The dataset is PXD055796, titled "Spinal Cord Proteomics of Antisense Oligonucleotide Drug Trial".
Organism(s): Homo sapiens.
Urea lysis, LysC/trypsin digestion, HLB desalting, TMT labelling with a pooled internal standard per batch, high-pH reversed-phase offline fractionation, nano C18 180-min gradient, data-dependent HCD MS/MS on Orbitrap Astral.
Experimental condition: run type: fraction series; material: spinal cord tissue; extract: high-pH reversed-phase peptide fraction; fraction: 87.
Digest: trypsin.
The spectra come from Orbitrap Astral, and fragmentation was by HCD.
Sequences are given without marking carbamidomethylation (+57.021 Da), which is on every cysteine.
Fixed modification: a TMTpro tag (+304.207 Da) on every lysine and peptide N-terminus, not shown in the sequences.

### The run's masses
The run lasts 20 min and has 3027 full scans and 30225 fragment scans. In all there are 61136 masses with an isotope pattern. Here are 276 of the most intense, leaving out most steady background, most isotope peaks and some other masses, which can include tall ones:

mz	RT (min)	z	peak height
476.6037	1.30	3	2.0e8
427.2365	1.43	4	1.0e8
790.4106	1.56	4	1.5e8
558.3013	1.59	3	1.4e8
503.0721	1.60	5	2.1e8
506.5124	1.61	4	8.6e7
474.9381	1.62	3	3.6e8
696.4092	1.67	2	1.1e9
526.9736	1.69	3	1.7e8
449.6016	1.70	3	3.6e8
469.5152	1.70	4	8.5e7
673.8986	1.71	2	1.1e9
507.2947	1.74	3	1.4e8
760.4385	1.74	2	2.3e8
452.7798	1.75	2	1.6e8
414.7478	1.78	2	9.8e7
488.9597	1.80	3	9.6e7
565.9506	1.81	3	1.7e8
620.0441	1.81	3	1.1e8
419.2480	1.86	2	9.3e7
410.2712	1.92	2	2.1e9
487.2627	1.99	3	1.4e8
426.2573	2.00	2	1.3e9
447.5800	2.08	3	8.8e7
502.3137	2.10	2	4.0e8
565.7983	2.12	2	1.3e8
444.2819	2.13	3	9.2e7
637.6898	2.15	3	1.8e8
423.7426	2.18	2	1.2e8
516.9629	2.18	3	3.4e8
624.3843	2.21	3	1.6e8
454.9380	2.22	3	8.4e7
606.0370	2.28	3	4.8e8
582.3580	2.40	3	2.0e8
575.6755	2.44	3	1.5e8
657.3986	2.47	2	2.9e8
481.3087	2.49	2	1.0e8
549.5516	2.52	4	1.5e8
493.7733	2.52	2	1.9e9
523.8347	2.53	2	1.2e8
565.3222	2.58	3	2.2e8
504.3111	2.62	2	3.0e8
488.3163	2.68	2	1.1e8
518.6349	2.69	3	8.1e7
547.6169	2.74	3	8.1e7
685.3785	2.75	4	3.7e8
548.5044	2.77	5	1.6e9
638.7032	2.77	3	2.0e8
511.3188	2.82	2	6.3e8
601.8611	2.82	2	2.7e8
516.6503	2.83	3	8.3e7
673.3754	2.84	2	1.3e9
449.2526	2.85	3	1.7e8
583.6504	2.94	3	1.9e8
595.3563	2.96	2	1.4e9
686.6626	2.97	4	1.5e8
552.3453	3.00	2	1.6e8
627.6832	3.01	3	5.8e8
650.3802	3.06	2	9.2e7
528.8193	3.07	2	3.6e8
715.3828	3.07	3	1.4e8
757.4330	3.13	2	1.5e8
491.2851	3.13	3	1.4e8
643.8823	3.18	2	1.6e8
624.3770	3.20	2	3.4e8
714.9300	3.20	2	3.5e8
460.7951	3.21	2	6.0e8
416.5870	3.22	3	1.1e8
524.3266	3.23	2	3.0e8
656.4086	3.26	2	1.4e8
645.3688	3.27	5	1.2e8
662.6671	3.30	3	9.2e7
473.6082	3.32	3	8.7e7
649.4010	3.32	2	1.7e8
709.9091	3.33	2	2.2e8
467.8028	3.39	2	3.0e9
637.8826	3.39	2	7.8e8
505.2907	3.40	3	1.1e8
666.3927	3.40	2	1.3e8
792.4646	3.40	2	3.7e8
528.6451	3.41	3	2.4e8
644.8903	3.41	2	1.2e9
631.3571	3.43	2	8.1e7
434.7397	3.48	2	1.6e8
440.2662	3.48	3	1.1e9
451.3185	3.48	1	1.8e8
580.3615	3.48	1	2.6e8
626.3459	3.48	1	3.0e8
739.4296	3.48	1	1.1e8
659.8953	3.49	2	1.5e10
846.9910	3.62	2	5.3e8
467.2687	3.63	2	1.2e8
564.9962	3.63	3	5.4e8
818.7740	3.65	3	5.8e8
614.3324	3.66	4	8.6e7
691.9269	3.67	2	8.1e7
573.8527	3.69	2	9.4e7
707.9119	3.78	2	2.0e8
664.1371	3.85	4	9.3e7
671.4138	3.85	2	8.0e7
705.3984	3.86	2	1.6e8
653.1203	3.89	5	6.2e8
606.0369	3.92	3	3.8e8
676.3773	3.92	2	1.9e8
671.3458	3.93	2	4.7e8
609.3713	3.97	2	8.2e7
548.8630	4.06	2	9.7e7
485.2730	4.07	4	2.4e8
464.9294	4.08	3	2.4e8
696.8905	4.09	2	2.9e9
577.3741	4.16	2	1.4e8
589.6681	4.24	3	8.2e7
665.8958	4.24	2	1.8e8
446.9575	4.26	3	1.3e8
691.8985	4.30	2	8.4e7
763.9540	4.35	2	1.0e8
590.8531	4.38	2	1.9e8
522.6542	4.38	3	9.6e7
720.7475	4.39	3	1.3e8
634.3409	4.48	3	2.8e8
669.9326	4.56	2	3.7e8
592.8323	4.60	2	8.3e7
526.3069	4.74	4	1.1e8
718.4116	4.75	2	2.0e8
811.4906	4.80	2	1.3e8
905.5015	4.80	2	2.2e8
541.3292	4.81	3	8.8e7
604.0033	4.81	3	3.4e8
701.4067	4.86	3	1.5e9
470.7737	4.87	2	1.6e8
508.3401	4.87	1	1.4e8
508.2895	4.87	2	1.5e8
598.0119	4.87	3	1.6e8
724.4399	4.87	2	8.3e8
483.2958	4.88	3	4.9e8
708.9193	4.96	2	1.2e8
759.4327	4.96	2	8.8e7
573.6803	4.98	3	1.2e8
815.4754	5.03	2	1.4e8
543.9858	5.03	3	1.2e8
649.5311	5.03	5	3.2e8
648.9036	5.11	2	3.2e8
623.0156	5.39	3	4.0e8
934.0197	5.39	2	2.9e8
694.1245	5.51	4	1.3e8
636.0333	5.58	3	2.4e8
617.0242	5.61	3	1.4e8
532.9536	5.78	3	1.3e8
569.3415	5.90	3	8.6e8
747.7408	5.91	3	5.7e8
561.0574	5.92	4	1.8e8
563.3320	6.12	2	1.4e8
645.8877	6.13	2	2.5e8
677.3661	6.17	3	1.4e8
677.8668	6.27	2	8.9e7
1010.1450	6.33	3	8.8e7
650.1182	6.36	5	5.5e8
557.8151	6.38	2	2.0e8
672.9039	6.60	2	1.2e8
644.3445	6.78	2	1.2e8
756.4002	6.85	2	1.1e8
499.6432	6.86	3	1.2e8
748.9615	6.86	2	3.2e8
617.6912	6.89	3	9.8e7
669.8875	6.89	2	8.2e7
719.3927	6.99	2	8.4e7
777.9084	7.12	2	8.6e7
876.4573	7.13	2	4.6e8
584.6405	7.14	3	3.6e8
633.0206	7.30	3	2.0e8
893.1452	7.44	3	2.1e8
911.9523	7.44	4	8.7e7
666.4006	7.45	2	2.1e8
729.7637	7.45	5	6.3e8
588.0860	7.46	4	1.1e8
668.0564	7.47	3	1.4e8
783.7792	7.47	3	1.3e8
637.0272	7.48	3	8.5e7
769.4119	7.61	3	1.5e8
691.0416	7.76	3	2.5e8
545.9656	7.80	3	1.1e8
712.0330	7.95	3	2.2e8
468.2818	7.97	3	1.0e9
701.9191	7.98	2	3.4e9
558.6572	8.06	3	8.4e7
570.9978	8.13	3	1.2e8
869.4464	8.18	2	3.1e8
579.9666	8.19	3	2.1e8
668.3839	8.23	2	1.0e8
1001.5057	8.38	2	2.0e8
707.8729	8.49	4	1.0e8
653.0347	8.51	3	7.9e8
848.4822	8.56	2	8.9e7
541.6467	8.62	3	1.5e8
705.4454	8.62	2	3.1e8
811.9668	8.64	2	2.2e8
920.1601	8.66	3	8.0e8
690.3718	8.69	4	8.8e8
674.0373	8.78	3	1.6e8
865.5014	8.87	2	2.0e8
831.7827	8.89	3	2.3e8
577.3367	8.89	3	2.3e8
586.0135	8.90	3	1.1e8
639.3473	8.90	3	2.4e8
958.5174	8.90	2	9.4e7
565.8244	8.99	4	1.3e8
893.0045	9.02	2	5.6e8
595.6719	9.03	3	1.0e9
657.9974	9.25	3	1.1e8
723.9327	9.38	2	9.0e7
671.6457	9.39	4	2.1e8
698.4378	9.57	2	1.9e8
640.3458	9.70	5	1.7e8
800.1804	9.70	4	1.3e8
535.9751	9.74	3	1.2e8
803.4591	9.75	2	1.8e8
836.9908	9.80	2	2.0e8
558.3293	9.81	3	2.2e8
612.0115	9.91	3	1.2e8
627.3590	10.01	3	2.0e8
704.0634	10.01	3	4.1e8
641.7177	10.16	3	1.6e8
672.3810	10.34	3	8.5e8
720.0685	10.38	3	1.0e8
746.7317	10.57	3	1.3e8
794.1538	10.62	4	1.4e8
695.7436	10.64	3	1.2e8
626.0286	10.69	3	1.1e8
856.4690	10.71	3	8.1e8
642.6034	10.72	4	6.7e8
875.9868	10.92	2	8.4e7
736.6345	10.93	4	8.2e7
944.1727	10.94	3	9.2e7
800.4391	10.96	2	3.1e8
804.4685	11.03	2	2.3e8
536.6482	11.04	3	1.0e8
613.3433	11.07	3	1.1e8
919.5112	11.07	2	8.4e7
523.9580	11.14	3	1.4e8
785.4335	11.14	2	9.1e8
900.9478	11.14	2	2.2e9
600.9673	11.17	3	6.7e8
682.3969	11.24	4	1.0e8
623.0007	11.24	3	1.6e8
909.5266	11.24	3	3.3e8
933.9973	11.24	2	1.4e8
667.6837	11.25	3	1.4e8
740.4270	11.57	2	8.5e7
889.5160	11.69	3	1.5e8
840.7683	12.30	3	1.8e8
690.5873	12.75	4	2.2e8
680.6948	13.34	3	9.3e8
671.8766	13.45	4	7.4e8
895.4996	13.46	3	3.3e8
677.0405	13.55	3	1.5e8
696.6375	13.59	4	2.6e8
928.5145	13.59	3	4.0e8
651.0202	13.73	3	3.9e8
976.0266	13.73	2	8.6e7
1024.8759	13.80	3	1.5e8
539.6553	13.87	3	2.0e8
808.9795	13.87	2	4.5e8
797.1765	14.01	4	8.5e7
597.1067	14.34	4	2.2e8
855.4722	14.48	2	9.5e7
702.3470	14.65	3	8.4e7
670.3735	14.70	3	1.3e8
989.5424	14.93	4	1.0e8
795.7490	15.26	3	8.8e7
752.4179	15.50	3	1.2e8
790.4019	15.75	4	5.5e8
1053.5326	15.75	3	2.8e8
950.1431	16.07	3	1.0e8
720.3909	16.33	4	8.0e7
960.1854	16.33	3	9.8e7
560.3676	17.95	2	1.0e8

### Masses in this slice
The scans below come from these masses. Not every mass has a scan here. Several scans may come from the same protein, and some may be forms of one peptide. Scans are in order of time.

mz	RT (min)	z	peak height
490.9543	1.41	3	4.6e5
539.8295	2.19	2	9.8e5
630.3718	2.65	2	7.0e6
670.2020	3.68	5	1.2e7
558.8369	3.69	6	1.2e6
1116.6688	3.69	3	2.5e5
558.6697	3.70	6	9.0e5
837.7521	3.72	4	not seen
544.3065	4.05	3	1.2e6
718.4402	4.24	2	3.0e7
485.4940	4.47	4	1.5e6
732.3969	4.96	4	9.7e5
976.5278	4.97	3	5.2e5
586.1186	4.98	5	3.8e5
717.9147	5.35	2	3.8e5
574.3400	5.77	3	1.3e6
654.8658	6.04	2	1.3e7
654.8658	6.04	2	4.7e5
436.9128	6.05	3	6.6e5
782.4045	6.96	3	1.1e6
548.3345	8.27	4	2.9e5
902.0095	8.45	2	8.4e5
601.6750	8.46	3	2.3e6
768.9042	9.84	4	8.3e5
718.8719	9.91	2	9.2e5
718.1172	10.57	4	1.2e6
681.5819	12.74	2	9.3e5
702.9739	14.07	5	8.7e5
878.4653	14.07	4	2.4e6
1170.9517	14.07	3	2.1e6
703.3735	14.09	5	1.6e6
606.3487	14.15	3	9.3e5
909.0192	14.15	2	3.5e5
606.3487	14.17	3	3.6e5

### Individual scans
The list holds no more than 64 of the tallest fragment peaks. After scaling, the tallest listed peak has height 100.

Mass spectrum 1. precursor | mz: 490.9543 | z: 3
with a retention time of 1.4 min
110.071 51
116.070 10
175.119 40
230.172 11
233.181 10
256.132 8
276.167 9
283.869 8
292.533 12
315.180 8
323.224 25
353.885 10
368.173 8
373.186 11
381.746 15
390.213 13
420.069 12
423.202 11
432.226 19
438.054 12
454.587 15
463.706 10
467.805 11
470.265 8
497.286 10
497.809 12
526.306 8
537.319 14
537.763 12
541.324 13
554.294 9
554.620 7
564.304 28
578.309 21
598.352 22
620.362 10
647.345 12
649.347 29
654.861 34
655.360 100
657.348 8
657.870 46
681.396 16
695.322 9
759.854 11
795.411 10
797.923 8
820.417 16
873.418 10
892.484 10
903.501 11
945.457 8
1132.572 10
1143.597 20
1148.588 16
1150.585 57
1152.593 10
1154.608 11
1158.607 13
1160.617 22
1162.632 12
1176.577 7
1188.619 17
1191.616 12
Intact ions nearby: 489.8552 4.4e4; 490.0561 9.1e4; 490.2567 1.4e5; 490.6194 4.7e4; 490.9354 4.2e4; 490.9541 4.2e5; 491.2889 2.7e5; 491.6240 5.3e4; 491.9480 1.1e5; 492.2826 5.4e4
Assigned peaks: y1 175.119, y2 276.167, y3-NH3 373.186, y3 390.213, b3-H2O 2+ 467.805, b4 2+ 541.324, b5 2+ 598.352
Rank 1: NKTENTR (85%)
Source protein: Filaggrin (FLG, P20930), a common contaminant

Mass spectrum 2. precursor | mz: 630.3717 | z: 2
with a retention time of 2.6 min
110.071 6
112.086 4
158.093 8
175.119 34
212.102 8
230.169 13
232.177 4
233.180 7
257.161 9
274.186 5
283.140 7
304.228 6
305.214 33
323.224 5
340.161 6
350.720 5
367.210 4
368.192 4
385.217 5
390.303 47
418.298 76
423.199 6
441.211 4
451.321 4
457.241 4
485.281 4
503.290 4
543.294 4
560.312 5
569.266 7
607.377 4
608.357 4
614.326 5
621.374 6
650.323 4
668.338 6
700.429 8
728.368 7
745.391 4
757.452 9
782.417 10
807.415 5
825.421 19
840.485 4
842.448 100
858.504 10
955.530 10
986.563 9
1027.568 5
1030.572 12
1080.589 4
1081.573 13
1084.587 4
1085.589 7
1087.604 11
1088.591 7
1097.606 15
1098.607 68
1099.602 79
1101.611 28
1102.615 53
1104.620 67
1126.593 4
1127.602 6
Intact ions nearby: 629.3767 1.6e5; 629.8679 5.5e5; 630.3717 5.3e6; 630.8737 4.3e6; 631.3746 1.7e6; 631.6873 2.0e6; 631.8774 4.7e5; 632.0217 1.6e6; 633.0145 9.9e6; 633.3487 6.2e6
Assigned peaks: imm R-NH3 112.086, y1-NH3 158.093, y1 175.119, int PN 212.102, y2-NH3 257.161, y2 274.186, int PNA 283.140, cleaved tag 305.214, int PNAG 340.161, y3-NH3 385.217, a1 390.303, b1 418.298, int PNAGT 441.211, y4-H2O 485.281, y4 503.290, y5-NH3 543.294, y5 560.312, int PNAGTQ 569.266, y6-NH3 614.326, prec-H2O 2+ 621.374, b4 700.429, y7-NH3 728.368, y7 745.391, b5 757.452, y8-NH3 825.421, b6-H2O 840.485, y8 842.448, b6 858.504, b7 986.563
Rank 1: LPNAGTQVR (99%)
Source protein: Integrin alpha-6 (ITGA6, P23229)

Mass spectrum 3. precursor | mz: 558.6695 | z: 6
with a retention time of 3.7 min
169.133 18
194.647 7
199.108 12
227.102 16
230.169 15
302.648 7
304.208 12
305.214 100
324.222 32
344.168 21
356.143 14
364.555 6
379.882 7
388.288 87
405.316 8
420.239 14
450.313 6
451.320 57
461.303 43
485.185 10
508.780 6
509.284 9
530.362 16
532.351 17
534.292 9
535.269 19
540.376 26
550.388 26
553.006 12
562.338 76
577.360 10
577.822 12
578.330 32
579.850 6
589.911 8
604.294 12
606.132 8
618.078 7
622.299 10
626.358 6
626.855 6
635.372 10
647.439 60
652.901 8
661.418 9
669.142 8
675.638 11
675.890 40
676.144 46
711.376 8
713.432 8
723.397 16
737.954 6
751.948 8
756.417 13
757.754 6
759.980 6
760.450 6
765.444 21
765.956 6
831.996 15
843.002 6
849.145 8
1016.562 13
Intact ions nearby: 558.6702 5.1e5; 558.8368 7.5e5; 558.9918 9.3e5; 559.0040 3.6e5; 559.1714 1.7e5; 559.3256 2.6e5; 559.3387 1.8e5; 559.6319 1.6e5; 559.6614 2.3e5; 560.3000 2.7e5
Assigned peaks: cleaved tag 305.214, y3 2+ 324.222, int PEE 356.143, b1 420.239, y1 451.320, int PEEE 485.185, b2 535.269, y4 2+ 540.376, y2 550.388, b7 3+ 562.338, b5 2+ 578.330, y5 2+ 589.911, b3-H2O 604.294, b3 622.299, b6 2+ 626.855, y3 647.439, int EVK 661.418, y9 2+ 831.996, b7 2+ 843.002, int PEEEVK 1016.562
Rank 1: DDSTKPKPEEEVKPVK (99%)
Source protein: BRO1 domain-containing protein BROX (BROX, Q5VW32)

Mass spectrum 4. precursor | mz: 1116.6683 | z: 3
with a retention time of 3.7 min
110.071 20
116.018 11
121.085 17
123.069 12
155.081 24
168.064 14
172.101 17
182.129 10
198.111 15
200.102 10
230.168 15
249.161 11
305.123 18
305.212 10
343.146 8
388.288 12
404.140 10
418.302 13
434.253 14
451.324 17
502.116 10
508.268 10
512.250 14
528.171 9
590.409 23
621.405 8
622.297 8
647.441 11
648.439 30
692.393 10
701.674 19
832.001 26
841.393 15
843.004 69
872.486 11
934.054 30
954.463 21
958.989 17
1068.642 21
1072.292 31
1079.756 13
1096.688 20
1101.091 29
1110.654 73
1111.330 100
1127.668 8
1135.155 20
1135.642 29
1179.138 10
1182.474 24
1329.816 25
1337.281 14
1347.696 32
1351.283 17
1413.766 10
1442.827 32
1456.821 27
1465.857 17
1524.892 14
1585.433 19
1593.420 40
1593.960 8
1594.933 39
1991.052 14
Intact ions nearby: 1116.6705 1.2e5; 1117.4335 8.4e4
Assigned peaks: cleaved tag 305.212, y1 451.324, b3 622.297, y3 647.441, y3 isotope 648.439, y9 2+ 832.001, b7 2+ 843.004, y4 1079.756, y11 2+ 1096.688, prec-NH3 3+ 1110.654
Rank 1: DDSTKPKPEEEVKPVK selected as M+1 (75%)
Source protein: BRO1 domain-containing protein BROX (BROX, Q5VW32), if the peptide is right

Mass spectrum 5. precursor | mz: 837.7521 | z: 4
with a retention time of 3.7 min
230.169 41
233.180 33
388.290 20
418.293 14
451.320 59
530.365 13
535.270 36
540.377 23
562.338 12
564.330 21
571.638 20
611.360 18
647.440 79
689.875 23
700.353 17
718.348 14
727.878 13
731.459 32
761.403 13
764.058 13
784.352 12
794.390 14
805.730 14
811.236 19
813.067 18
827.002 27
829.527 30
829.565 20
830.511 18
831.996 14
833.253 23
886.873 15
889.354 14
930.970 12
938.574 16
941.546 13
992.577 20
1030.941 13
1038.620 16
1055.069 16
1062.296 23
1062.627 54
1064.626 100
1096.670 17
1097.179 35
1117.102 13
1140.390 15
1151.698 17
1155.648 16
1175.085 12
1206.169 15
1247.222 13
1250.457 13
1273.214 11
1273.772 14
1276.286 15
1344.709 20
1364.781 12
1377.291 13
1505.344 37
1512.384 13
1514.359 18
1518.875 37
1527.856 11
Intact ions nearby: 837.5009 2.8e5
Assigned peaks: y1 451.320, b2 535.270, y4 2+ 540.377, b7 3+ 562.338, y3 647.440, y11 3+ 731.459, y9 2+ 831.996, prec-NH3 4+ 833.253, y11 2+ 1096.670, y11 2+ isotope 1097.179, b5 1155.648
Rank 1: DDSTKPKPEEEVKPVK selected as M+1 (80%)
Source protein: BRO1 domain-containing protein BROX (BROX, Q5VW32), if the peptide is right

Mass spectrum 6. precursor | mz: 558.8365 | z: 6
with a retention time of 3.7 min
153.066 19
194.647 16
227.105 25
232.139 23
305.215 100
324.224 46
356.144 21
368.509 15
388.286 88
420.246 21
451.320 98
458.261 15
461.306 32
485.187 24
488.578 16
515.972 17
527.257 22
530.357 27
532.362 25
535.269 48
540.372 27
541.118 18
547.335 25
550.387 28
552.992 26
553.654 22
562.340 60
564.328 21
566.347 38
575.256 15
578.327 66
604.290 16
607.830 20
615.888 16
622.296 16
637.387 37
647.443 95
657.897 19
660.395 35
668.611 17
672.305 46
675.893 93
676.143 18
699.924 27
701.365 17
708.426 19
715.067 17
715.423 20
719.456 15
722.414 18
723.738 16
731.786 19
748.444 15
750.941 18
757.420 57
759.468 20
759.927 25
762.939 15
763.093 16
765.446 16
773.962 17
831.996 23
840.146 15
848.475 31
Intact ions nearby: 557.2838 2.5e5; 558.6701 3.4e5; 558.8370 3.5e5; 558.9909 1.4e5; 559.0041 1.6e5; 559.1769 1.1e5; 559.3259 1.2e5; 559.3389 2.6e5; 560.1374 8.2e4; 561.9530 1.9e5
Assigned peaks: cleaved tag 305.215, y3 2+ 324.224, int PEE 356.144, b1 420.246, y1 451.320, int PEEE 485.187, b2 535.269, y4 2+ 540.372, y2 550.387, b7 3+ 562.340, b5 2+ 578.327, b3-H2O 604.290, b3 622.296, y3 647.443, b11 3+ 723.738, y9 2+ 831.996
Rank 1: DDSTKPKPEEEVKPVK selected as M+1 (99%)
Source protein: BRO1 domain-containing protein BROX (BROX, Q5VW32)

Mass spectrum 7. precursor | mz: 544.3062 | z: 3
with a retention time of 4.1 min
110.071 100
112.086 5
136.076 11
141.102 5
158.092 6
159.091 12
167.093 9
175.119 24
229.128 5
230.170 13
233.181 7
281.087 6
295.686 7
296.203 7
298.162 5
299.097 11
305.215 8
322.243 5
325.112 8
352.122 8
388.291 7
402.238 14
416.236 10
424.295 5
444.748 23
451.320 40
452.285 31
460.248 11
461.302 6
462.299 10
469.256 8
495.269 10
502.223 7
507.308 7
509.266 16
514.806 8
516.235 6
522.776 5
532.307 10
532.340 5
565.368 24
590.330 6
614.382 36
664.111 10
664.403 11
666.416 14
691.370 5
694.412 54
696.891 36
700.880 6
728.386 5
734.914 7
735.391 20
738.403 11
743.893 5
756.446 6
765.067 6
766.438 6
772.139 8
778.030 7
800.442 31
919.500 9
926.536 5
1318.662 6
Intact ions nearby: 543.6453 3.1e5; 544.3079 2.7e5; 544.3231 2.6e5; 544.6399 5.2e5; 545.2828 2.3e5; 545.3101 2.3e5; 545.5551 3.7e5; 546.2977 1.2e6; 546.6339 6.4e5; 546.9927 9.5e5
Assigned peaks: imm H 110.071, imm Y 136.076, cleaved tag 305.215, b4 2+ 416.236, a1 424.295, b5 2+ 444.748, y1 451.320, b1 452.285, y5-H2O 2+ 460.248, y5 2+ 469.256, b6 2+ 509.266, b2 565.368, y7 2+ 590.330, y2 614.382, a3 666.416, b3 694.412, y4 800.442, y5-H2O 919.500
Rank 1: FLEHGEYK (99%)
Source protein: MAGUK p55 subfamily member 3 (MPP3, Q13368)

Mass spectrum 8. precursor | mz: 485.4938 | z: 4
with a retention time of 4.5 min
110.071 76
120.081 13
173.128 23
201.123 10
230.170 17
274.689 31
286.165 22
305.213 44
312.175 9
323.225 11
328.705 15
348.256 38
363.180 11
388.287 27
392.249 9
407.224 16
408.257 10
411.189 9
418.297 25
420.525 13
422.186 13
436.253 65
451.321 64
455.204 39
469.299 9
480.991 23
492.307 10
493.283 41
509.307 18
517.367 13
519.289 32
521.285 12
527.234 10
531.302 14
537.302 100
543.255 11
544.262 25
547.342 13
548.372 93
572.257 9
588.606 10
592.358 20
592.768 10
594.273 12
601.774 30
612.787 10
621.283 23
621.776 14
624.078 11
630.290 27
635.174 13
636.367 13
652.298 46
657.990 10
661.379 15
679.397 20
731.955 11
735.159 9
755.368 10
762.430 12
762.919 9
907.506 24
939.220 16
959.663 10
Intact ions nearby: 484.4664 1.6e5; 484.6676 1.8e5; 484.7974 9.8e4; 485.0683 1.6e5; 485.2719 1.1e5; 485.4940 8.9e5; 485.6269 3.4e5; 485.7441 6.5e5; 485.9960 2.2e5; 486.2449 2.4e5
Assigned peaks: -
Rank 1: unidentified

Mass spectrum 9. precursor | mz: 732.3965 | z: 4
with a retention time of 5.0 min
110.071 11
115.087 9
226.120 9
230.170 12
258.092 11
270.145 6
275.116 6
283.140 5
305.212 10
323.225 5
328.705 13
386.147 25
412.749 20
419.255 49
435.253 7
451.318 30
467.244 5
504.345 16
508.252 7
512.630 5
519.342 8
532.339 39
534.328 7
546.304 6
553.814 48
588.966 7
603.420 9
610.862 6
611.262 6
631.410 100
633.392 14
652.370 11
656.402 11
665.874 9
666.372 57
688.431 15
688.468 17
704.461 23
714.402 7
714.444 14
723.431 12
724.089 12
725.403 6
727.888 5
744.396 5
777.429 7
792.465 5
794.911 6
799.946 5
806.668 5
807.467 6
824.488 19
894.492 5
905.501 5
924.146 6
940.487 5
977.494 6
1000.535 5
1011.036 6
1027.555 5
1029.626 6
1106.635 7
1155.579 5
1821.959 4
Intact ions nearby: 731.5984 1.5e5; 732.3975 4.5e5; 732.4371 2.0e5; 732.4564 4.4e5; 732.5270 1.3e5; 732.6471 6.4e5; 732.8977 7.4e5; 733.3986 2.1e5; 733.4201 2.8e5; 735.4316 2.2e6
Assigned peaks: imm H 110.071, int APN 283.140, cleaved tag 305.212, b3 2+ 328.705, int QPC 386.147, b5 2+ 412.749, y1 451.318, int PNAPQ 508.252, b2 519.342, b8 2+ 553.814, b3 656.402, b10 2+ 666.372, prec-H2O 4+ 727.888, b12 2+ 794.911, b5 824.488, b8 1106.635
Rank 1: TLHPAPNAPQPCQ[Deamidated]VSSLSERK (65%)
Source protein: 1-phosphatidylinositol 4,5-bisphosphate phosphodiesterase delta-3 (PLCD3, Q8N3E9), if the peptide is right

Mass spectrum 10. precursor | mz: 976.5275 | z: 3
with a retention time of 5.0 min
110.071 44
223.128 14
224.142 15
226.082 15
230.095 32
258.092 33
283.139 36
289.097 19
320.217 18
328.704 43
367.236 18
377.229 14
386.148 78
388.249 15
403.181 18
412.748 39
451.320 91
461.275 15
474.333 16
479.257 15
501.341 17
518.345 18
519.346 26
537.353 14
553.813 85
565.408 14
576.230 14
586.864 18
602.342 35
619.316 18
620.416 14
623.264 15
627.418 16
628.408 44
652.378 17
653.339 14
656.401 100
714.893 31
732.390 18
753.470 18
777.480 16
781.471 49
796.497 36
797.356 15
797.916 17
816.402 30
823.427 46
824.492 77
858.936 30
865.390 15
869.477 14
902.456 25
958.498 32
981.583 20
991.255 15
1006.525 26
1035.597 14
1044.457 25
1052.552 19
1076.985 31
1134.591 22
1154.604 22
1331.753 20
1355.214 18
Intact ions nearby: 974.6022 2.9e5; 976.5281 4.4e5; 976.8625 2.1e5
Assigned peaks: imm H 110.071, int APN 283.139, int CQ 289.097, b3 2+ 328.704, b4 2+ 377.229, int QPC 386.148, b5 2+ 412.748, y1 451.320, b6 2+ 461.275, b2-H2O 501.341, b2 519.346, b8 2+ 553.813, b9 2+ 602.342, a3 628.408, b3 656.401, b11 2+ 714.893, b4 753.470, a5 796.497, y11 2+ 797.916, b5 824.492, b13 2+ 858.936, b7 1035.597, b10 1331.753
Rank 1: TLHPAPNAPQPCQVSSLSERK selected as M+2 (45%); alternatively TLHPAPNAPQPCQ[Deamidated]VSSLSERK selected as M+1 (30%); alternatively TLHPAPNAPQ[Deamidated]PCQVSSLSERK selected as M+1 (10%)
Source protein: 1-phosphatidylinositol 4,5-bisphosphate phosphodiesterase delta-3 (PLCD3, Q8N3E9)

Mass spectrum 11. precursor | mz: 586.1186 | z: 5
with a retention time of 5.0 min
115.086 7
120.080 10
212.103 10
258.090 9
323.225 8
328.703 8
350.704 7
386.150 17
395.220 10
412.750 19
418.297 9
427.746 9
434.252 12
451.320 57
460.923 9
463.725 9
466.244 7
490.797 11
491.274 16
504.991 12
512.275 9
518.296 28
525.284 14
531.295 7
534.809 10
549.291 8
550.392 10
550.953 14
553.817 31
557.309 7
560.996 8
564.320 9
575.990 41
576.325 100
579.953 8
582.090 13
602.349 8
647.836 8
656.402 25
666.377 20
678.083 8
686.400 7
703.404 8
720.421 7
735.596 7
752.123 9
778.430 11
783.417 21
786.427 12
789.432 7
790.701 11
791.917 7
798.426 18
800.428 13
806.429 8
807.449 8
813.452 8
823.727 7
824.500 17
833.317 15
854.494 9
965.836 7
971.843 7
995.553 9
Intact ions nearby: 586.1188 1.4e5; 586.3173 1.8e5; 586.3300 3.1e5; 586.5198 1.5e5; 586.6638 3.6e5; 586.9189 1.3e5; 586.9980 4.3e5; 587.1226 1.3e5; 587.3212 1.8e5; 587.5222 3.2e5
Assigned peaks: b3 2+ 328.703, int QPC 386.150, b5 2+ 412.750, y1 451.320, b7 2+ 518.296, b8 2+ 553.817, b9 2+ 602.349, b3 656.402, b10 2+ 666.377, y11-H2O 2+ 789.432, y11 2+ 798.426, b5 824.500
Rank 1: TLHPAPNAPQPCQ[Deamidated]VSSLSERK (50%)
Source protein: 1-phosphatidylinositol 4,5-bisphosphate phosphodiesterase delta-3 (PLCD3, Q8N3E9), if the peptide is right

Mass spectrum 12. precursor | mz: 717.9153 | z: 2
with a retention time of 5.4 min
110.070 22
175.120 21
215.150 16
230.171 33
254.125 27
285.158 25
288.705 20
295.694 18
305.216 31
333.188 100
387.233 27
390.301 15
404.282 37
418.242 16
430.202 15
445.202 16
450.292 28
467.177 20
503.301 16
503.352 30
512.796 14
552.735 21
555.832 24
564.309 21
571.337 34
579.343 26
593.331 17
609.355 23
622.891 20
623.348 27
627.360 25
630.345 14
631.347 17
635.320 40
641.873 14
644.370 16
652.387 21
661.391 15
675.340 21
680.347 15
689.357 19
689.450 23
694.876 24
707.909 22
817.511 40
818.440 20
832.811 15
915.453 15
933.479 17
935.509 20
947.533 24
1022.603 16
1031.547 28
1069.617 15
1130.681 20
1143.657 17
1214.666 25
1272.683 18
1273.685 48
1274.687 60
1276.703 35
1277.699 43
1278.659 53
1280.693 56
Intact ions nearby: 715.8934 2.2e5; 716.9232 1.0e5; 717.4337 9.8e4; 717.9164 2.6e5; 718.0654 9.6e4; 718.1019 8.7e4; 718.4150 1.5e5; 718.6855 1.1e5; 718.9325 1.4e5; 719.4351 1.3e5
Assigned peaks: y1 175.120, cleaved tag 305.216, y3 333.188, b1 404.282, y4-H2O 430.202, b2 503.352, b4 689.450, b5 817.511, y9-NH3 915.453, y10 1031.547
Rank 1: VVSVQLGDGTR (99%)
Source protein: Zinc finger protein 687 (ZNF687, Q8N1G0)

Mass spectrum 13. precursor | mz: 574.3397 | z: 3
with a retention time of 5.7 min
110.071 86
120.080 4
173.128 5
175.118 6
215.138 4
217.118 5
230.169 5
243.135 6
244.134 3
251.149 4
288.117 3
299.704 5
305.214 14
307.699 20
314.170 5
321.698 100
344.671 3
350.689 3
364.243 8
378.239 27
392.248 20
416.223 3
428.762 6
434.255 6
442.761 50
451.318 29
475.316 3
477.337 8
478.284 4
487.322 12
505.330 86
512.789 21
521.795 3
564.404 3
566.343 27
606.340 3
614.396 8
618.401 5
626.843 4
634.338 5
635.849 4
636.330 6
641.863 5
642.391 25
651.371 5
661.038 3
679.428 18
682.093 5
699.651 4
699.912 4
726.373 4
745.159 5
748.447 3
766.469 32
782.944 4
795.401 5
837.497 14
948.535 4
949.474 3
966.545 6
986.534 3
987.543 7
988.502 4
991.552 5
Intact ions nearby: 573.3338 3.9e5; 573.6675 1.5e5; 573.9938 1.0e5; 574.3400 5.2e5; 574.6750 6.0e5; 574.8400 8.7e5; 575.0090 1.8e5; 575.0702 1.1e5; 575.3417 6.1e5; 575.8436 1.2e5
Assigned peaks: imm H 110.071, int LE-CO 215.138, int LE 243.135, int LH 251.149, int EAS 288.117, cleaved tag 305.214, int LEA 314.170, b3 2+ 321.698, b4 2+ 378.239, b1 392.248, b5 2+ 442.761, y1 451.318, a2 477.337, b6 2+ 478.284, b2-H2O 487.322, b2 505.330, b7-H2O 2+ 512.789, b7 2+ 521.795, y2 566.343, a3 614.396, b9-H2O 2+ 626.843, b9 2+ 635.849, b3 642.391, y3 679.428, y4-H2O 748.447, y4 766.469, y5 837.497, y6-H2O 948.535, y6 966.545
Rank 1: SLHLEASLDK (99%)
Source protein: Beta-arrestin-2 (ARRB2, P32121)

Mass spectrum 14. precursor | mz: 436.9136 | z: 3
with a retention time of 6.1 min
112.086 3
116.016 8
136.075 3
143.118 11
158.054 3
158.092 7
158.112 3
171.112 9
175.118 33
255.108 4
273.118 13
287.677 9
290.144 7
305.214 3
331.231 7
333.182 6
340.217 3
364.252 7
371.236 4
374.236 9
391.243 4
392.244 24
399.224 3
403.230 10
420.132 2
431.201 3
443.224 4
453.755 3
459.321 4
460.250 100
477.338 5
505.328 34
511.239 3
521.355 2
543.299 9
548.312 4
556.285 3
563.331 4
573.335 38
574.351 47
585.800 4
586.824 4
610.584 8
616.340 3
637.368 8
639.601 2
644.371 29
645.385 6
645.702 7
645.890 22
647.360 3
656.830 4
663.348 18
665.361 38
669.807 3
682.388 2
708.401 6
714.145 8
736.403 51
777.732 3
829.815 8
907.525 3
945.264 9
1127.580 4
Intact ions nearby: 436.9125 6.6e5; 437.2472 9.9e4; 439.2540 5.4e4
Assigned peaks: imm R-NH3 112.086, int LG-CO 143.118, y1-NH3 158.092, int LG 171.112, y1 175.118, y2-NH3 273.118, y2 290.144, cleaved tag 305.214, a1 364.252, b1 392.244, int LGID 399.224, y3 403.230, y4-NH3 443.224, y4 460.250, a2 477.338, b2 505.328, y5 573.335, a3 637.368, y6 644.371, b3 665.361, a4 708.401, b4 736.403
Rank 1: SLCALGIDR (99%)
Source protein: G-protein coupled receptor 37-like 1 (GPR37L1, O60883)

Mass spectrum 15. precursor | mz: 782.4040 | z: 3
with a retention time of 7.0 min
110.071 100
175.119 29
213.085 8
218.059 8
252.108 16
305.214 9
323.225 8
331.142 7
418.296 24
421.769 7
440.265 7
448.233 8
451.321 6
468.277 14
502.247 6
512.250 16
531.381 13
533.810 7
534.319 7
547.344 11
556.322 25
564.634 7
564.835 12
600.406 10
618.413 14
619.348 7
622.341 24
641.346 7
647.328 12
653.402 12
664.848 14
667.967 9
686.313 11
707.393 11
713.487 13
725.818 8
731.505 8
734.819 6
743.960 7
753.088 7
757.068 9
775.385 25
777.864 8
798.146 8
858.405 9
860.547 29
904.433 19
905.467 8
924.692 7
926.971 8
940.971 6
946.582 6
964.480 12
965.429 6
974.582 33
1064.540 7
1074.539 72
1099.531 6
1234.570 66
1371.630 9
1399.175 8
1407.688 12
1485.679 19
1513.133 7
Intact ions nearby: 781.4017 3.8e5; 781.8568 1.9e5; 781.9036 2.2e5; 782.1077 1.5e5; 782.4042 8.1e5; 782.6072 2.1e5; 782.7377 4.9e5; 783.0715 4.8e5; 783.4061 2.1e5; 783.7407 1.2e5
Assigned peaks: imm H 110.071, y1 175.119, int CG 218.059, int NH 252.108, cleaved tag 305.214, int CGL 331.142, b1 418.296, y4 448.233, y5-NH3 502.247, b2 531.381, b7 2+ 556.322, b3-H2O 600.406, b3 618.413, y6 647.328, b9 2+ 664.848, y12 2+ 686.313, b4-H2O 713.487, b4 731.505, y13-NH3 2+ 734.819, y7 775.385, b5 860.547, y8 904.433, b13-NH3 2+ 905.467, b14-NH3 2+ 940.971, a6 946.582, b6 974.582, y10 1074.539, y11 1234.570, y12 1371.630, y13 1485.679
Rank 1: ILSLENHCGLEQQAAMAR (99%)
Source protein: 1-phosphatidylinositol 4,5-bisphosphate phosphodiesterase delta-3 (PLCD3, Q8N3E9)

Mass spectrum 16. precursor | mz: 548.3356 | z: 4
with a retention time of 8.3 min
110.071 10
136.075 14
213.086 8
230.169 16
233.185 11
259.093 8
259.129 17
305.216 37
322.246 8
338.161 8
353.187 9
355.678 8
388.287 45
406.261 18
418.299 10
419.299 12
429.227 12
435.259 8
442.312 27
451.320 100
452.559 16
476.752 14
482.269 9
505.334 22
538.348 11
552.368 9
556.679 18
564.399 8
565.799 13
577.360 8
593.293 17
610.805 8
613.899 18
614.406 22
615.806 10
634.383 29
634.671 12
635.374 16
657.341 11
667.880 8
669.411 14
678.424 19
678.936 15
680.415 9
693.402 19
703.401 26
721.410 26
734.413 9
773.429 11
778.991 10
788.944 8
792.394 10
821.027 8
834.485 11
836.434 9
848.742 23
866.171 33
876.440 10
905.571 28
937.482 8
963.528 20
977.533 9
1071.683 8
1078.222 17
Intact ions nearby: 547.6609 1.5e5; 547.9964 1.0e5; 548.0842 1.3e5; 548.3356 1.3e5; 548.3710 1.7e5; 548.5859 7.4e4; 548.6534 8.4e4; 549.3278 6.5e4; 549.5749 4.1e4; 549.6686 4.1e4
Assigned peaks: cleaved tag 305.216, b1 406.261, y2 2+ 442.312, y1 451.320, b2 505.334, y5 2+ 613.899, y5 2+ isotope 614.406, b3 634.383, y6-H2O 2+ 669.411, y6 2+ 678.424, b4-H2O 703.401, b4 721.410, b5 834.485, b6 963.528
Rank 1: TVESLEETLKK selected as M+1 (99%)
Source protein: Prostaglandin reductase 1 (PTGR1, Q14914)

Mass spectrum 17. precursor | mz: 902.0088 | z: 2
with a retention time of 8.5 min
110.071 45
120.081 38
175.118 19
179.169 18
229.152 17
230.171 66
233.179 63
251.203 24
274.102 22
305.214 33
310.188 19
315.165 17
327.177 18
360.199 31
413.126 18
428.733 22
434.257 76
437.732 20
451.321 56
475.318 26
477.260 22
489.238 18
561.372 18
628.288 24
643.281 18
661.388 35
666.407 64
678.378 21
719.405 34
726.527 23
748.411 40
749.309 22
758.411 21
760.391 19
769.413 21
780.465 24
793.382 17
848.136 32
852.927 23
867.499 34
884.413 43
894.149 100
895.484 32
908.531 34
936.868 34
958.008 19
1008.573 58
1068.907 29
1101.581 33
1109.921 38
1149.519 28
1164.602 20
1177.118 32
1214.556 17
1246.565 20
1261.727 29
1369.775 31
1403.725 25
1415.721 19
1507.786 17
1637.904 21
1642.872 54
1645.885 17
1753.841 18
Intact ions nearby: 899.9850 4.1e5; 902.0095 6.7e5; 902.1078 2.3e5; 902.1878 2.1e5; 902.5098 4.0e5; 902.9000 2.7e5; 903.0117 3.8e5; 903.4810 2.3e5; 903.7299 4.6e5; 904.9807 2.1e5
Assigned peaks: imm F 120.081, cleaved tag 305.214, int LNS 315.165, b1 434.257, y1 451.321, b3 661.388, y3 666.407, b4 748.411, b5 895.484, y5 908.531, b6 1008.573, y9 1369.775
Rank 1: ELNSFLESQK (99%)
Source protein: Serine/threonine-protein kinase TAO1 (TAOK1, Q7L7X3)

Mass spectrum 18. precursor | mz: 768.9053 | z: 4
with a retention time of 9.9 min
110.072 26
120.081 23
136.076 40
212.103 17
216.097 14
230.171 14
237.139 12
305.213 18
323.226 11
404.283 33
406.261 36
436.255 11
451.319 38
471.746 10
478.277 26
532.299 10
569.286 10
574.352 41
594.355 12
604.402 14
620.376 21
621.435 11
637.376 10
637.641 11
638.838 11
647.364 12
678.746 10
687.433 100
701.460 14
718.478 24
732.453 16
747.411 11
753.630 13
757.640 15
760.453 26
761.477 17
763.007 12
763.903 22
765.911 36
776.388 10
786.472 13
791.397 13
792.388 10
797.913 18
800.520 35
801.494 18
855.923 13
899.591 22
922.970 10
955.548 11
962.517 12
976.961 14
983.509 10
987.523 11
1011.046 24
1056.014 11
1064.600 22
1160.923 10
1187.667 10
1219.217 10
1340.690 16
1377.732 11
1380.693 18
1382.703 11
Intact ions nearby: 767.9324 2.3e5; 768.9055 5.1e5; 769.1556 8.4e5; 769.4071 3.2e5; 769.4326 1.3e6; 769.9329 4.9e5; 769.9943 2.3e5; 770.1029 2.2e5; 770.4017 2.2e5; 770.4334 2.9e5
Assigned peaks: imm H 110.072, imm F 120.081, imm Y 136.076, cleaved tag 305.213, b1 406.261, y1 451.319, b3 574.352, y8-NH3 2+ 638.838, y8 2+ 647.364, b4 687.433, y3 701.460, y11-CH4SO 2+ 765.911, y11 2+ 797.913, b5 800.520, b6 899.591, y14 2+ 976.961, y6 1064.600
Rank 1: TPALIVYGDQDPM[Oxidation]GQTSFEHLK selected as M+1 (75%); alternatively TPALIVYGDQDP[Oxidation]MGQTSFEHLK selected as M+1 (25%)
Source protein: Putative protein-lysine deacylase ABHD14B (ABHD14B, Q96IU4)

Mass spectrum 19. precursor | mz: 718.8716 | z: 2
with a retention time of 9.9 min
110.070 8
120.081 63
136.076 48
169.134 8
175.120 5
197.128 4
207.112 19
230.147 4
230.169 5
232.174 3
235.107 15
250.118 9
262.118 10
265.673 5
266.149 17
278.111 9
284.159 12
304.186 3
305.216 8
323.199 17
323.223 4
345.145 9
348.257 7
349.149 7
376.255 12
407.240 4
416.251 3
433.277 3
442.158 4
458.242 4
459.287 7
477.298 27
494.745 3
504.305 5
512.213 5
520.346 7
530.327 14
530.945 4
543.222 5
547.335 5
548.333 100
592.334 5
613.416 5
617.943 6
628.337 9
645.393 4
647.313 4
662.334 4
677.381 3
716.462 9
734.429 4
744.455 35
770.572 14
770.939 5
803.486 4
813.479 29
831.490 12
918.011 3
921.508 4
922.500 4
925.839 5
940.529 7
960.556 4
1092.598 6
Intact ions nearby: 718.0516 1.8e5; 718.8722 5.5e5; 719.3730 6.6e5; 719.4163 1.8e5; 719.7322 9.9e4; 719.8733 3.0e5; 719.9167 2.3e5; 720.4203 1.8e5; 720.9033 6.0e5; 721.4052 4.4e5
Assigned peaks: imm F 120.081, imm Y 136.076, int PV-CO 169.134, int PV 197.128, int SF-CO 207.112, int SF 235.107, int NY-CO 250.118, int FN 262.118, int PVS-H2O 266.149, int NY 278.111, int PVS 284.159, cleaved tag 305.216, y2 345.145, a1 348.257, int SFN 349.149, b1 376.255, y3-NH3 442.158, b2-H2O 459.287, b2 477.298, int SFNY 512.213, a3 520.346, b3-H2O 530.327, b3 548.333, b4 645.393, a5 716.462, b5 744.455, b6-H2O 813.479, b6 831.490, b7-H2O 960.556, b8 1092.598
Rank 1: ATAPVSFNYY (99%)
Source protein: BRO1 domain-containing protein BROX (BROX, Q5VW32)

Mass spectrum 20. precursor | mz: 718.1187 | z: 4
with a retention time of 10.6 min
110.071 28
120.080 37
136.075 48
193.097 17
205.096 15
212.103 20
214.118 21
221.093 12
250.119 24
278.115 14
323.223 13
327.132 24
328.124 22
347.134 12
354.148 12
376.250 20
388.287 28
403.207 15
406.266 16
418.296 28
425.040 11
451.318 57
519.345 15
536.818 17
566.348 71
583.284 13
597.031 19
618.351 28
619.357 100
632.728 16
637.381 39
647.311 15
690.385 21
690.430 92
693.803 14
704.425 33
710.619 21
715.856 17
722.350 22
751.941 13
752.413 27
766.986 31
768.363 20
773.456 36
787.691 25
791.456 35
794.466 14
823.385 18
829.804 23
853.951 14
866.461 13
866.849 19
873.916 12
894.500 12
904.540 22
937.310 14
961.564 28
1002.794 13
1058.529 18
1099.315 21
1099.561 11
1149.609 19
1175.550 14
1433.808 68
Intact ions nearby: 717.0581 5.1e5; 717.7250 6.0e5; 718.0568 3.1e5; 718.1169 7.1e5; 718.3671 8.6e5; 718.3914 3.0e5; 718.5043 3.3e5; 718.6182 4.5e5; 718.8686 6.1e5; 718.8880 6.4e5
Assigned peaks: imm F 120.080, imm Y 136.075, int GYG 278.115, int DPN 327.132, b1 418.296, y1 451.318, b2 519.345, y2 566.348, y8 2+ 583.284, y3 637.381, b4 704.425, y4 752.413, b5-H2O 773.456, b5 791.456, y5 866.461, b6 904.540, b7 961.564
Rank 1: ITGQSLGYGFVNYSDPNDADK (99%)
Source protein: ELAV-like protein 3 (ELAVL3, Q14576)

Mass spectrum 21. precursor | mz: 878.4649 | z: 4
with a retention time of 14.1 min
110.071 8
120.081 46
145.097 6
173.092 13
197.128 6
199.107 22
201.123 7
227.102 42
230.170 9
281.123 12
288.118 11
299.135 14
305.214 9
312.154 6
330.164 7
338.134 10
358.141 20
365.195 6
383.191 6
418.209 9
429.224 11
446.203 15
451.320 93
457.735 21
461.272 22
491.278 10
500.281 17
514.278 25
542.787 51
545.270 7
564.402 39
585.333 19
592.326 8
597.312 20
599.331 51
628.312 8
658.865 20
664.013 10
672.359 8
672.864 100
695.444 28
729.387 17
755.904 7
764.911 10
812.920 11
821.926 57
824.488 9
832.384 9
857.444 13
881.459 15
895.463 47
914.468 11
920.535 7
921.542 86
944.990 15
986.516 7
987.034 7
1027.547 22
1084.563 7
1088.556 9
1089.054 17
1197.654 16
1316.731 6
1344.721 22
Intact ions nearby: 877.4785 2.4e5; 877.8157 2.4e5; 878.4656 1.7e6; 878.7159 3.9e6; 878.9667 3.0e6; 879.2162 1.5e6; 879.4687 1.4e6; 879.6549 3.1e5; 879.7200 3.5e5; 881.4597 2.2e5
Assigned peaks: imm H 110.071, imm F 120.081, int TA-CO 145.097, int TA 173.092, int EP-CO 199.107, int VT 201.123, int EP 227.102, int PSN-H2O 281.123, int TAD 288.118, int PSN 299.135, cleaved tag 305.214, int DLT-H2O 312.154, int DLT 330.164, int PEM 358.141, b4 2+ 365.195, b5 2+ 429.224, int FPSN 446.203, y1 451.320, b6 2+ 457.735, y5 2+ 461.272, b2 491.278, b7 2+ 514.278, b8 2+ 542.787, int PSNFV 545.270, y2 564.402, b3 592.326, b9 2+ 599.331, b10 2+ 672.864, y3 695.444, b4 729.387, b12-H2O 2+ 755.904, b12 2+ 764.911, b13-H2O 2+ 812.920, b13 2+ 821.926, y4 824.488, b5 857.444, b14 2+ 895.463, b6 914.468, y5 921.542, b15 2+ 944.990, b16-H2O 2+ 986.516, b7 1027.547, b8 1084.563, b18 2+ 1088.556, b18 2+ isotope 1089.054, b9 1197.654, a10 1316.731, b10 1344.721
Rank 1: GETHQGIGLFPSNFVTADLTAEPEMIK (99%)
Source protein: Signal transducing adapter molecule 1 (STAM, Q92783)

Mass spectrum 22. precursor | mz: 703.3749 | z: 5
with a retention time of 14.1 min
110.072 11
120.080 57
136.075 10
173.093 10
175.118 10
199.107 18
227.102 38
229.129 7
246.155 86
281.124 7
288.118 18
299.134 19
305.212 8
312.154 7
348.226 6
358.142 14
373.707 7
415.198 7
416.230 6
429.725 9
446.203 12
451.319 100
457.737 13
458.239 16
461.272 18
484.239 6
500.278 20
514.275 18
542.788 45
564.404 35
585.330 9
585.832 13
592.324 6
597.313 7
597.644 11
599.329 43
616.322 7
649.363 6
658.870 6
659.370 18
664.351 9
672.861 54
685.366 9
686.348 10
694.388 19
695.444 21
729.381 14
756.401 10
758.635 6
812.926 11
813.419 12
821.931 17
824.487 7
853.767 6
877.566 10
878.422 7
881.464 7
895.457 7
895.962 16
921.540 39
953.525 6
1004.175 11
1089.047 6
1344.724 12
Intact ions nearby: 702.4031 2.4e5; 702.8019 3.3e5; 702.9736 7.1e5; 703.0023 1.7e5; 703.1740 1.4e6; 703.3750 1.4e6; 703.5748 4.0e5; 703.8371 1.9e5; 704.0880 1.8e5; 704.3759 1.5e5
Assigned peaks: imm H 110.072, imm F 120.080, int TA 173.093, int EP-CO 199.107, int EP 227.102, int PSN-H2O 281.124, int TAD 288.118, int PSN 299.134, cleaved tag 305.212, y3 2+ 348.226, int PEM 358.142, int FPSN 446.203, y1 451.319, b6 2+ 457.737, b6 2+ isotope 458.239, y5 2+ 461.272, b7 2+ 514.275, b8 2+ 542.788, y2 564.404, b3 592.324, b9 2+ 599.329, y9-H2O 2+ 659.370, b10-NH3 2+ 664.351, b10 2+ 672.861, y3 695.444, b4 729.381, b12-NH3 2+ 756.401, b13-H2O 2+ 812.926, b13-NH3 2+ 813.419, b13 2+ 821.931, y4 824.487, b14 2+ 895.457, b14 2+ isotope 895.962, y5 921.540, b10 1344.724
Rank 1: GETHQGIGLFPSNFVTADLTAEPEMIK selected as M+2 (99%)
Source protein: Signal transducing adapter molecule 1 (STAM, Q92783)

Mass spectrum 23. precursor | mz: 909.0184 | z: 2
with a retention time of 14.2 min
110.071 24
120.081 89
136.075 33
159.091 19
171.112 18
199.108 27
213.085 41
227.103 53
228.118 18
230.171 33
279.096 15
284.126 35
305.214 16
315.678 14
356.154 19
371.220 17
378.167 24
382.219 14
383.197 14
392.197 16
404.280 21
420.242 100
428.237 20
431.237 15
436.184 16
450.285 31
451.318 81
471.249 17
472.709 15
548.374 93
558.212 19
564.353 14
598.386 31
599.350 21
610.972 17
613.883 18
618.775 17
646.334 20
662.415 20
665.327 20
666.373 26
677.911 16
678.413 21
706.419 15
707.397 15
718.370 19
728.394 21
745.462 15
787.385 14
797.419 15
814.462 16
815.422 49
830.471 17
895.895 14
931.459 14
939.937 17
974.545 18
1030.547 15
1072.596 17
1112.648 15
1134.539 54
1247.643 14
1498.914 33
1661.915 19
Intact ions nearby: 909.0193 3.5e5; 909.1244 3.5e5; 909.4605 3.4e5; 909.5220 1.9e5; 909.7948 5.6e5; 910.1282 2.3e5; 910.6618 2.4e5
Assigned peaks: imm F 120.081, cleaved tag 305.214, b1 420.242, y1 451.318, y2 598.386, b3 646.334, y3 745.462, b5 830.471, b7 1072.596
Rank 1: DPEIAELFFK (99%)
Source protein: Serine/threonine-protein kinase TAO1 (TAOK1, Q7L7X3)

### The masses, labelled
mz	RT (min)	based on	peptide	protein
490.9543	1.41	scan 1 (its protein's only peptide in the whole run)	NKTENTR	FLG, a contaminant (rests on one peptide)
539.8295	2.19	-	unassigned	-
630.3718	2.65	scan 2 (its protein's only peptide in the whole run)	LPNAGTQVR	ITGA6 (rests on one peptide)
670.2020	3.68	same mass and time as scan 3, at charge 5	DDSTKPKPEEEVKPVK	BROX
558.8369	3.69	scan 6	DDSTKPKPEEEVKPVK selected as M+1	BROX
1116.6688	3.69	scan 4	DDSTKPKPEEEVKPVK selected as M+1 (uncertain)	BROX, if the peptide is right
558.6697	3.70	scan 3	DDSTKPKPEEEVKPVK	BROX
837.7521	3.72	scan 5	DDSTKPKPEEEVKPVK selected as M+1 (uncertain)	BROX, if the peptide is right
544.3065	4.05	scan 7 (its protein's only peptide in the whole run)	FLEHGEYK	MPP3 (rests on one peptide)
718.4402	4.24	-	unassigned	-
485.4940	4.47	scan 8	unassigned	-
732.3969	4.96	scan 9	TLHPAPNAPQPCQ[Deamidated]VSSLSERK (uncertain)	PLCD3, if the peptide is right
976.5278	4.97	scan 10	TLHPAPNAPQPCQVSSLSERK selected as M+2 (uncertain)	PLCD3
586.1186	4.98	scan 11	TLHPAPNAPQPCQ[Deamidated]VSSLSERK (only a guess)	PLCD3, if the peptide is right
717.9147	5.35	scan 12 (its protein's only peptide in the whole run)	VVSVQLGDGTR	ZNF687 (rests on one peptide)
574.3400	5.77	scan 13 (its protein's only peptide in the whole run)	SLHLEASLDK	ARRB2 (rests on one peptide)
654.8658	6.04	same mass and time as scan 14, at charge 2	SLCALGIDR	GPR37L1
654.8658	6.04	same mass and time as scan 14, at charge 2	SLCALGIDR	GPR37L1
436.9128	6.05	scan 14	SLCALGIDR	GPR37L1
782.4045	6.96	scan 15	ILSLENHCGLEQQAAMAR	PLCD3
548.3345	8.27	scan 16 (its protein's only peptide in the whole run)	TVESLEETLKK selected as M+1	PTGR1 (rests on one peptide)
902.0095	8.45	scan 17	ELNSFLESQK	TAOK1
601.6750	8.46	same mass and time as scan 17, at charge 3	ELNSFLESQK	TAOK1
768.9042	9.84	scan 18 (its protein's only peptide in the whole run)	TPALIVYGDQDPM[Oxidation]GQTSFEHLK selected as M+1 (site uncertain)	ABHD14B (rests on one peptide)
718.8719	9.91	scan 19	ATAPVSFNYY	BROX
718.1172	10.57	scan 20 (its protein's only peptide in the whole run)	ITGQSLGYGFVNYSDPNDADK	ELAVL3 (rests on one peptide)
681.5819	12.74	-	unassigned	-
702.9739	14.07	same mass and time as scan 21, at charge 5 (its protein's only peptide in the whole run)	GETHQGIGLFPSNFVTADLTAEPEMIK	STAM (rests on one peptide)
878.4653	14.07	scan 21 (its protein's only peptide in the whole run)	GETHQGIGLFPSNFVTADLTAEPEMIK	STAM (rests on one peptide)
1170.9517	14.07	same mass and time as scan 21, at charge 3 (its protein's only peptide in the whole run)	GETHQGIGLFPSNFVTADLTAEPEMIK	STAM (rests on one peptide)
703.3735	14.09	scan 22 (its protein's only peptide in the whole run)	GETHQGIGLFPSNFVTADLTAEPEMIK selected as M+2	STAM (rests on one peptide)
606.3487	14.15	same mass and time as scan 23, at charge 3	DPEIAELFFK	TAOK1
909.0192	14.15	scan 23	DPEIAELFFK	TAOK1
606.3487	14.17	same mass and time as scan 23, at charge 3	DPEIAELFFK	TAOK1

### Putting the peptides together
- Scans 3, 6 and 19: 2 peptides of BRO1 domain-containing protein BROX (BROX, Q5VW32). These scans cover residues 12-21 and 381-396 of its 411 residues. Scans 4 and 5 may belong here too.
- Scans 10 and 15: 2 peptides of 1-phosphatidylinositol 4,5-bisphosphate phosphodiesterase delta-3 (PLCD3, Q8N3E9). These scans cover residues 427-444 and 542-562 of its 789 residues. Scans 9 and 11 may belong here too.
- Scans 17 and 23: 2 peptides of Serine/threonine-protein kinase TAO1 (TAOK1, Q7L7X3). These scans cover residues 12-21 and 547-556 of its 1001 residues.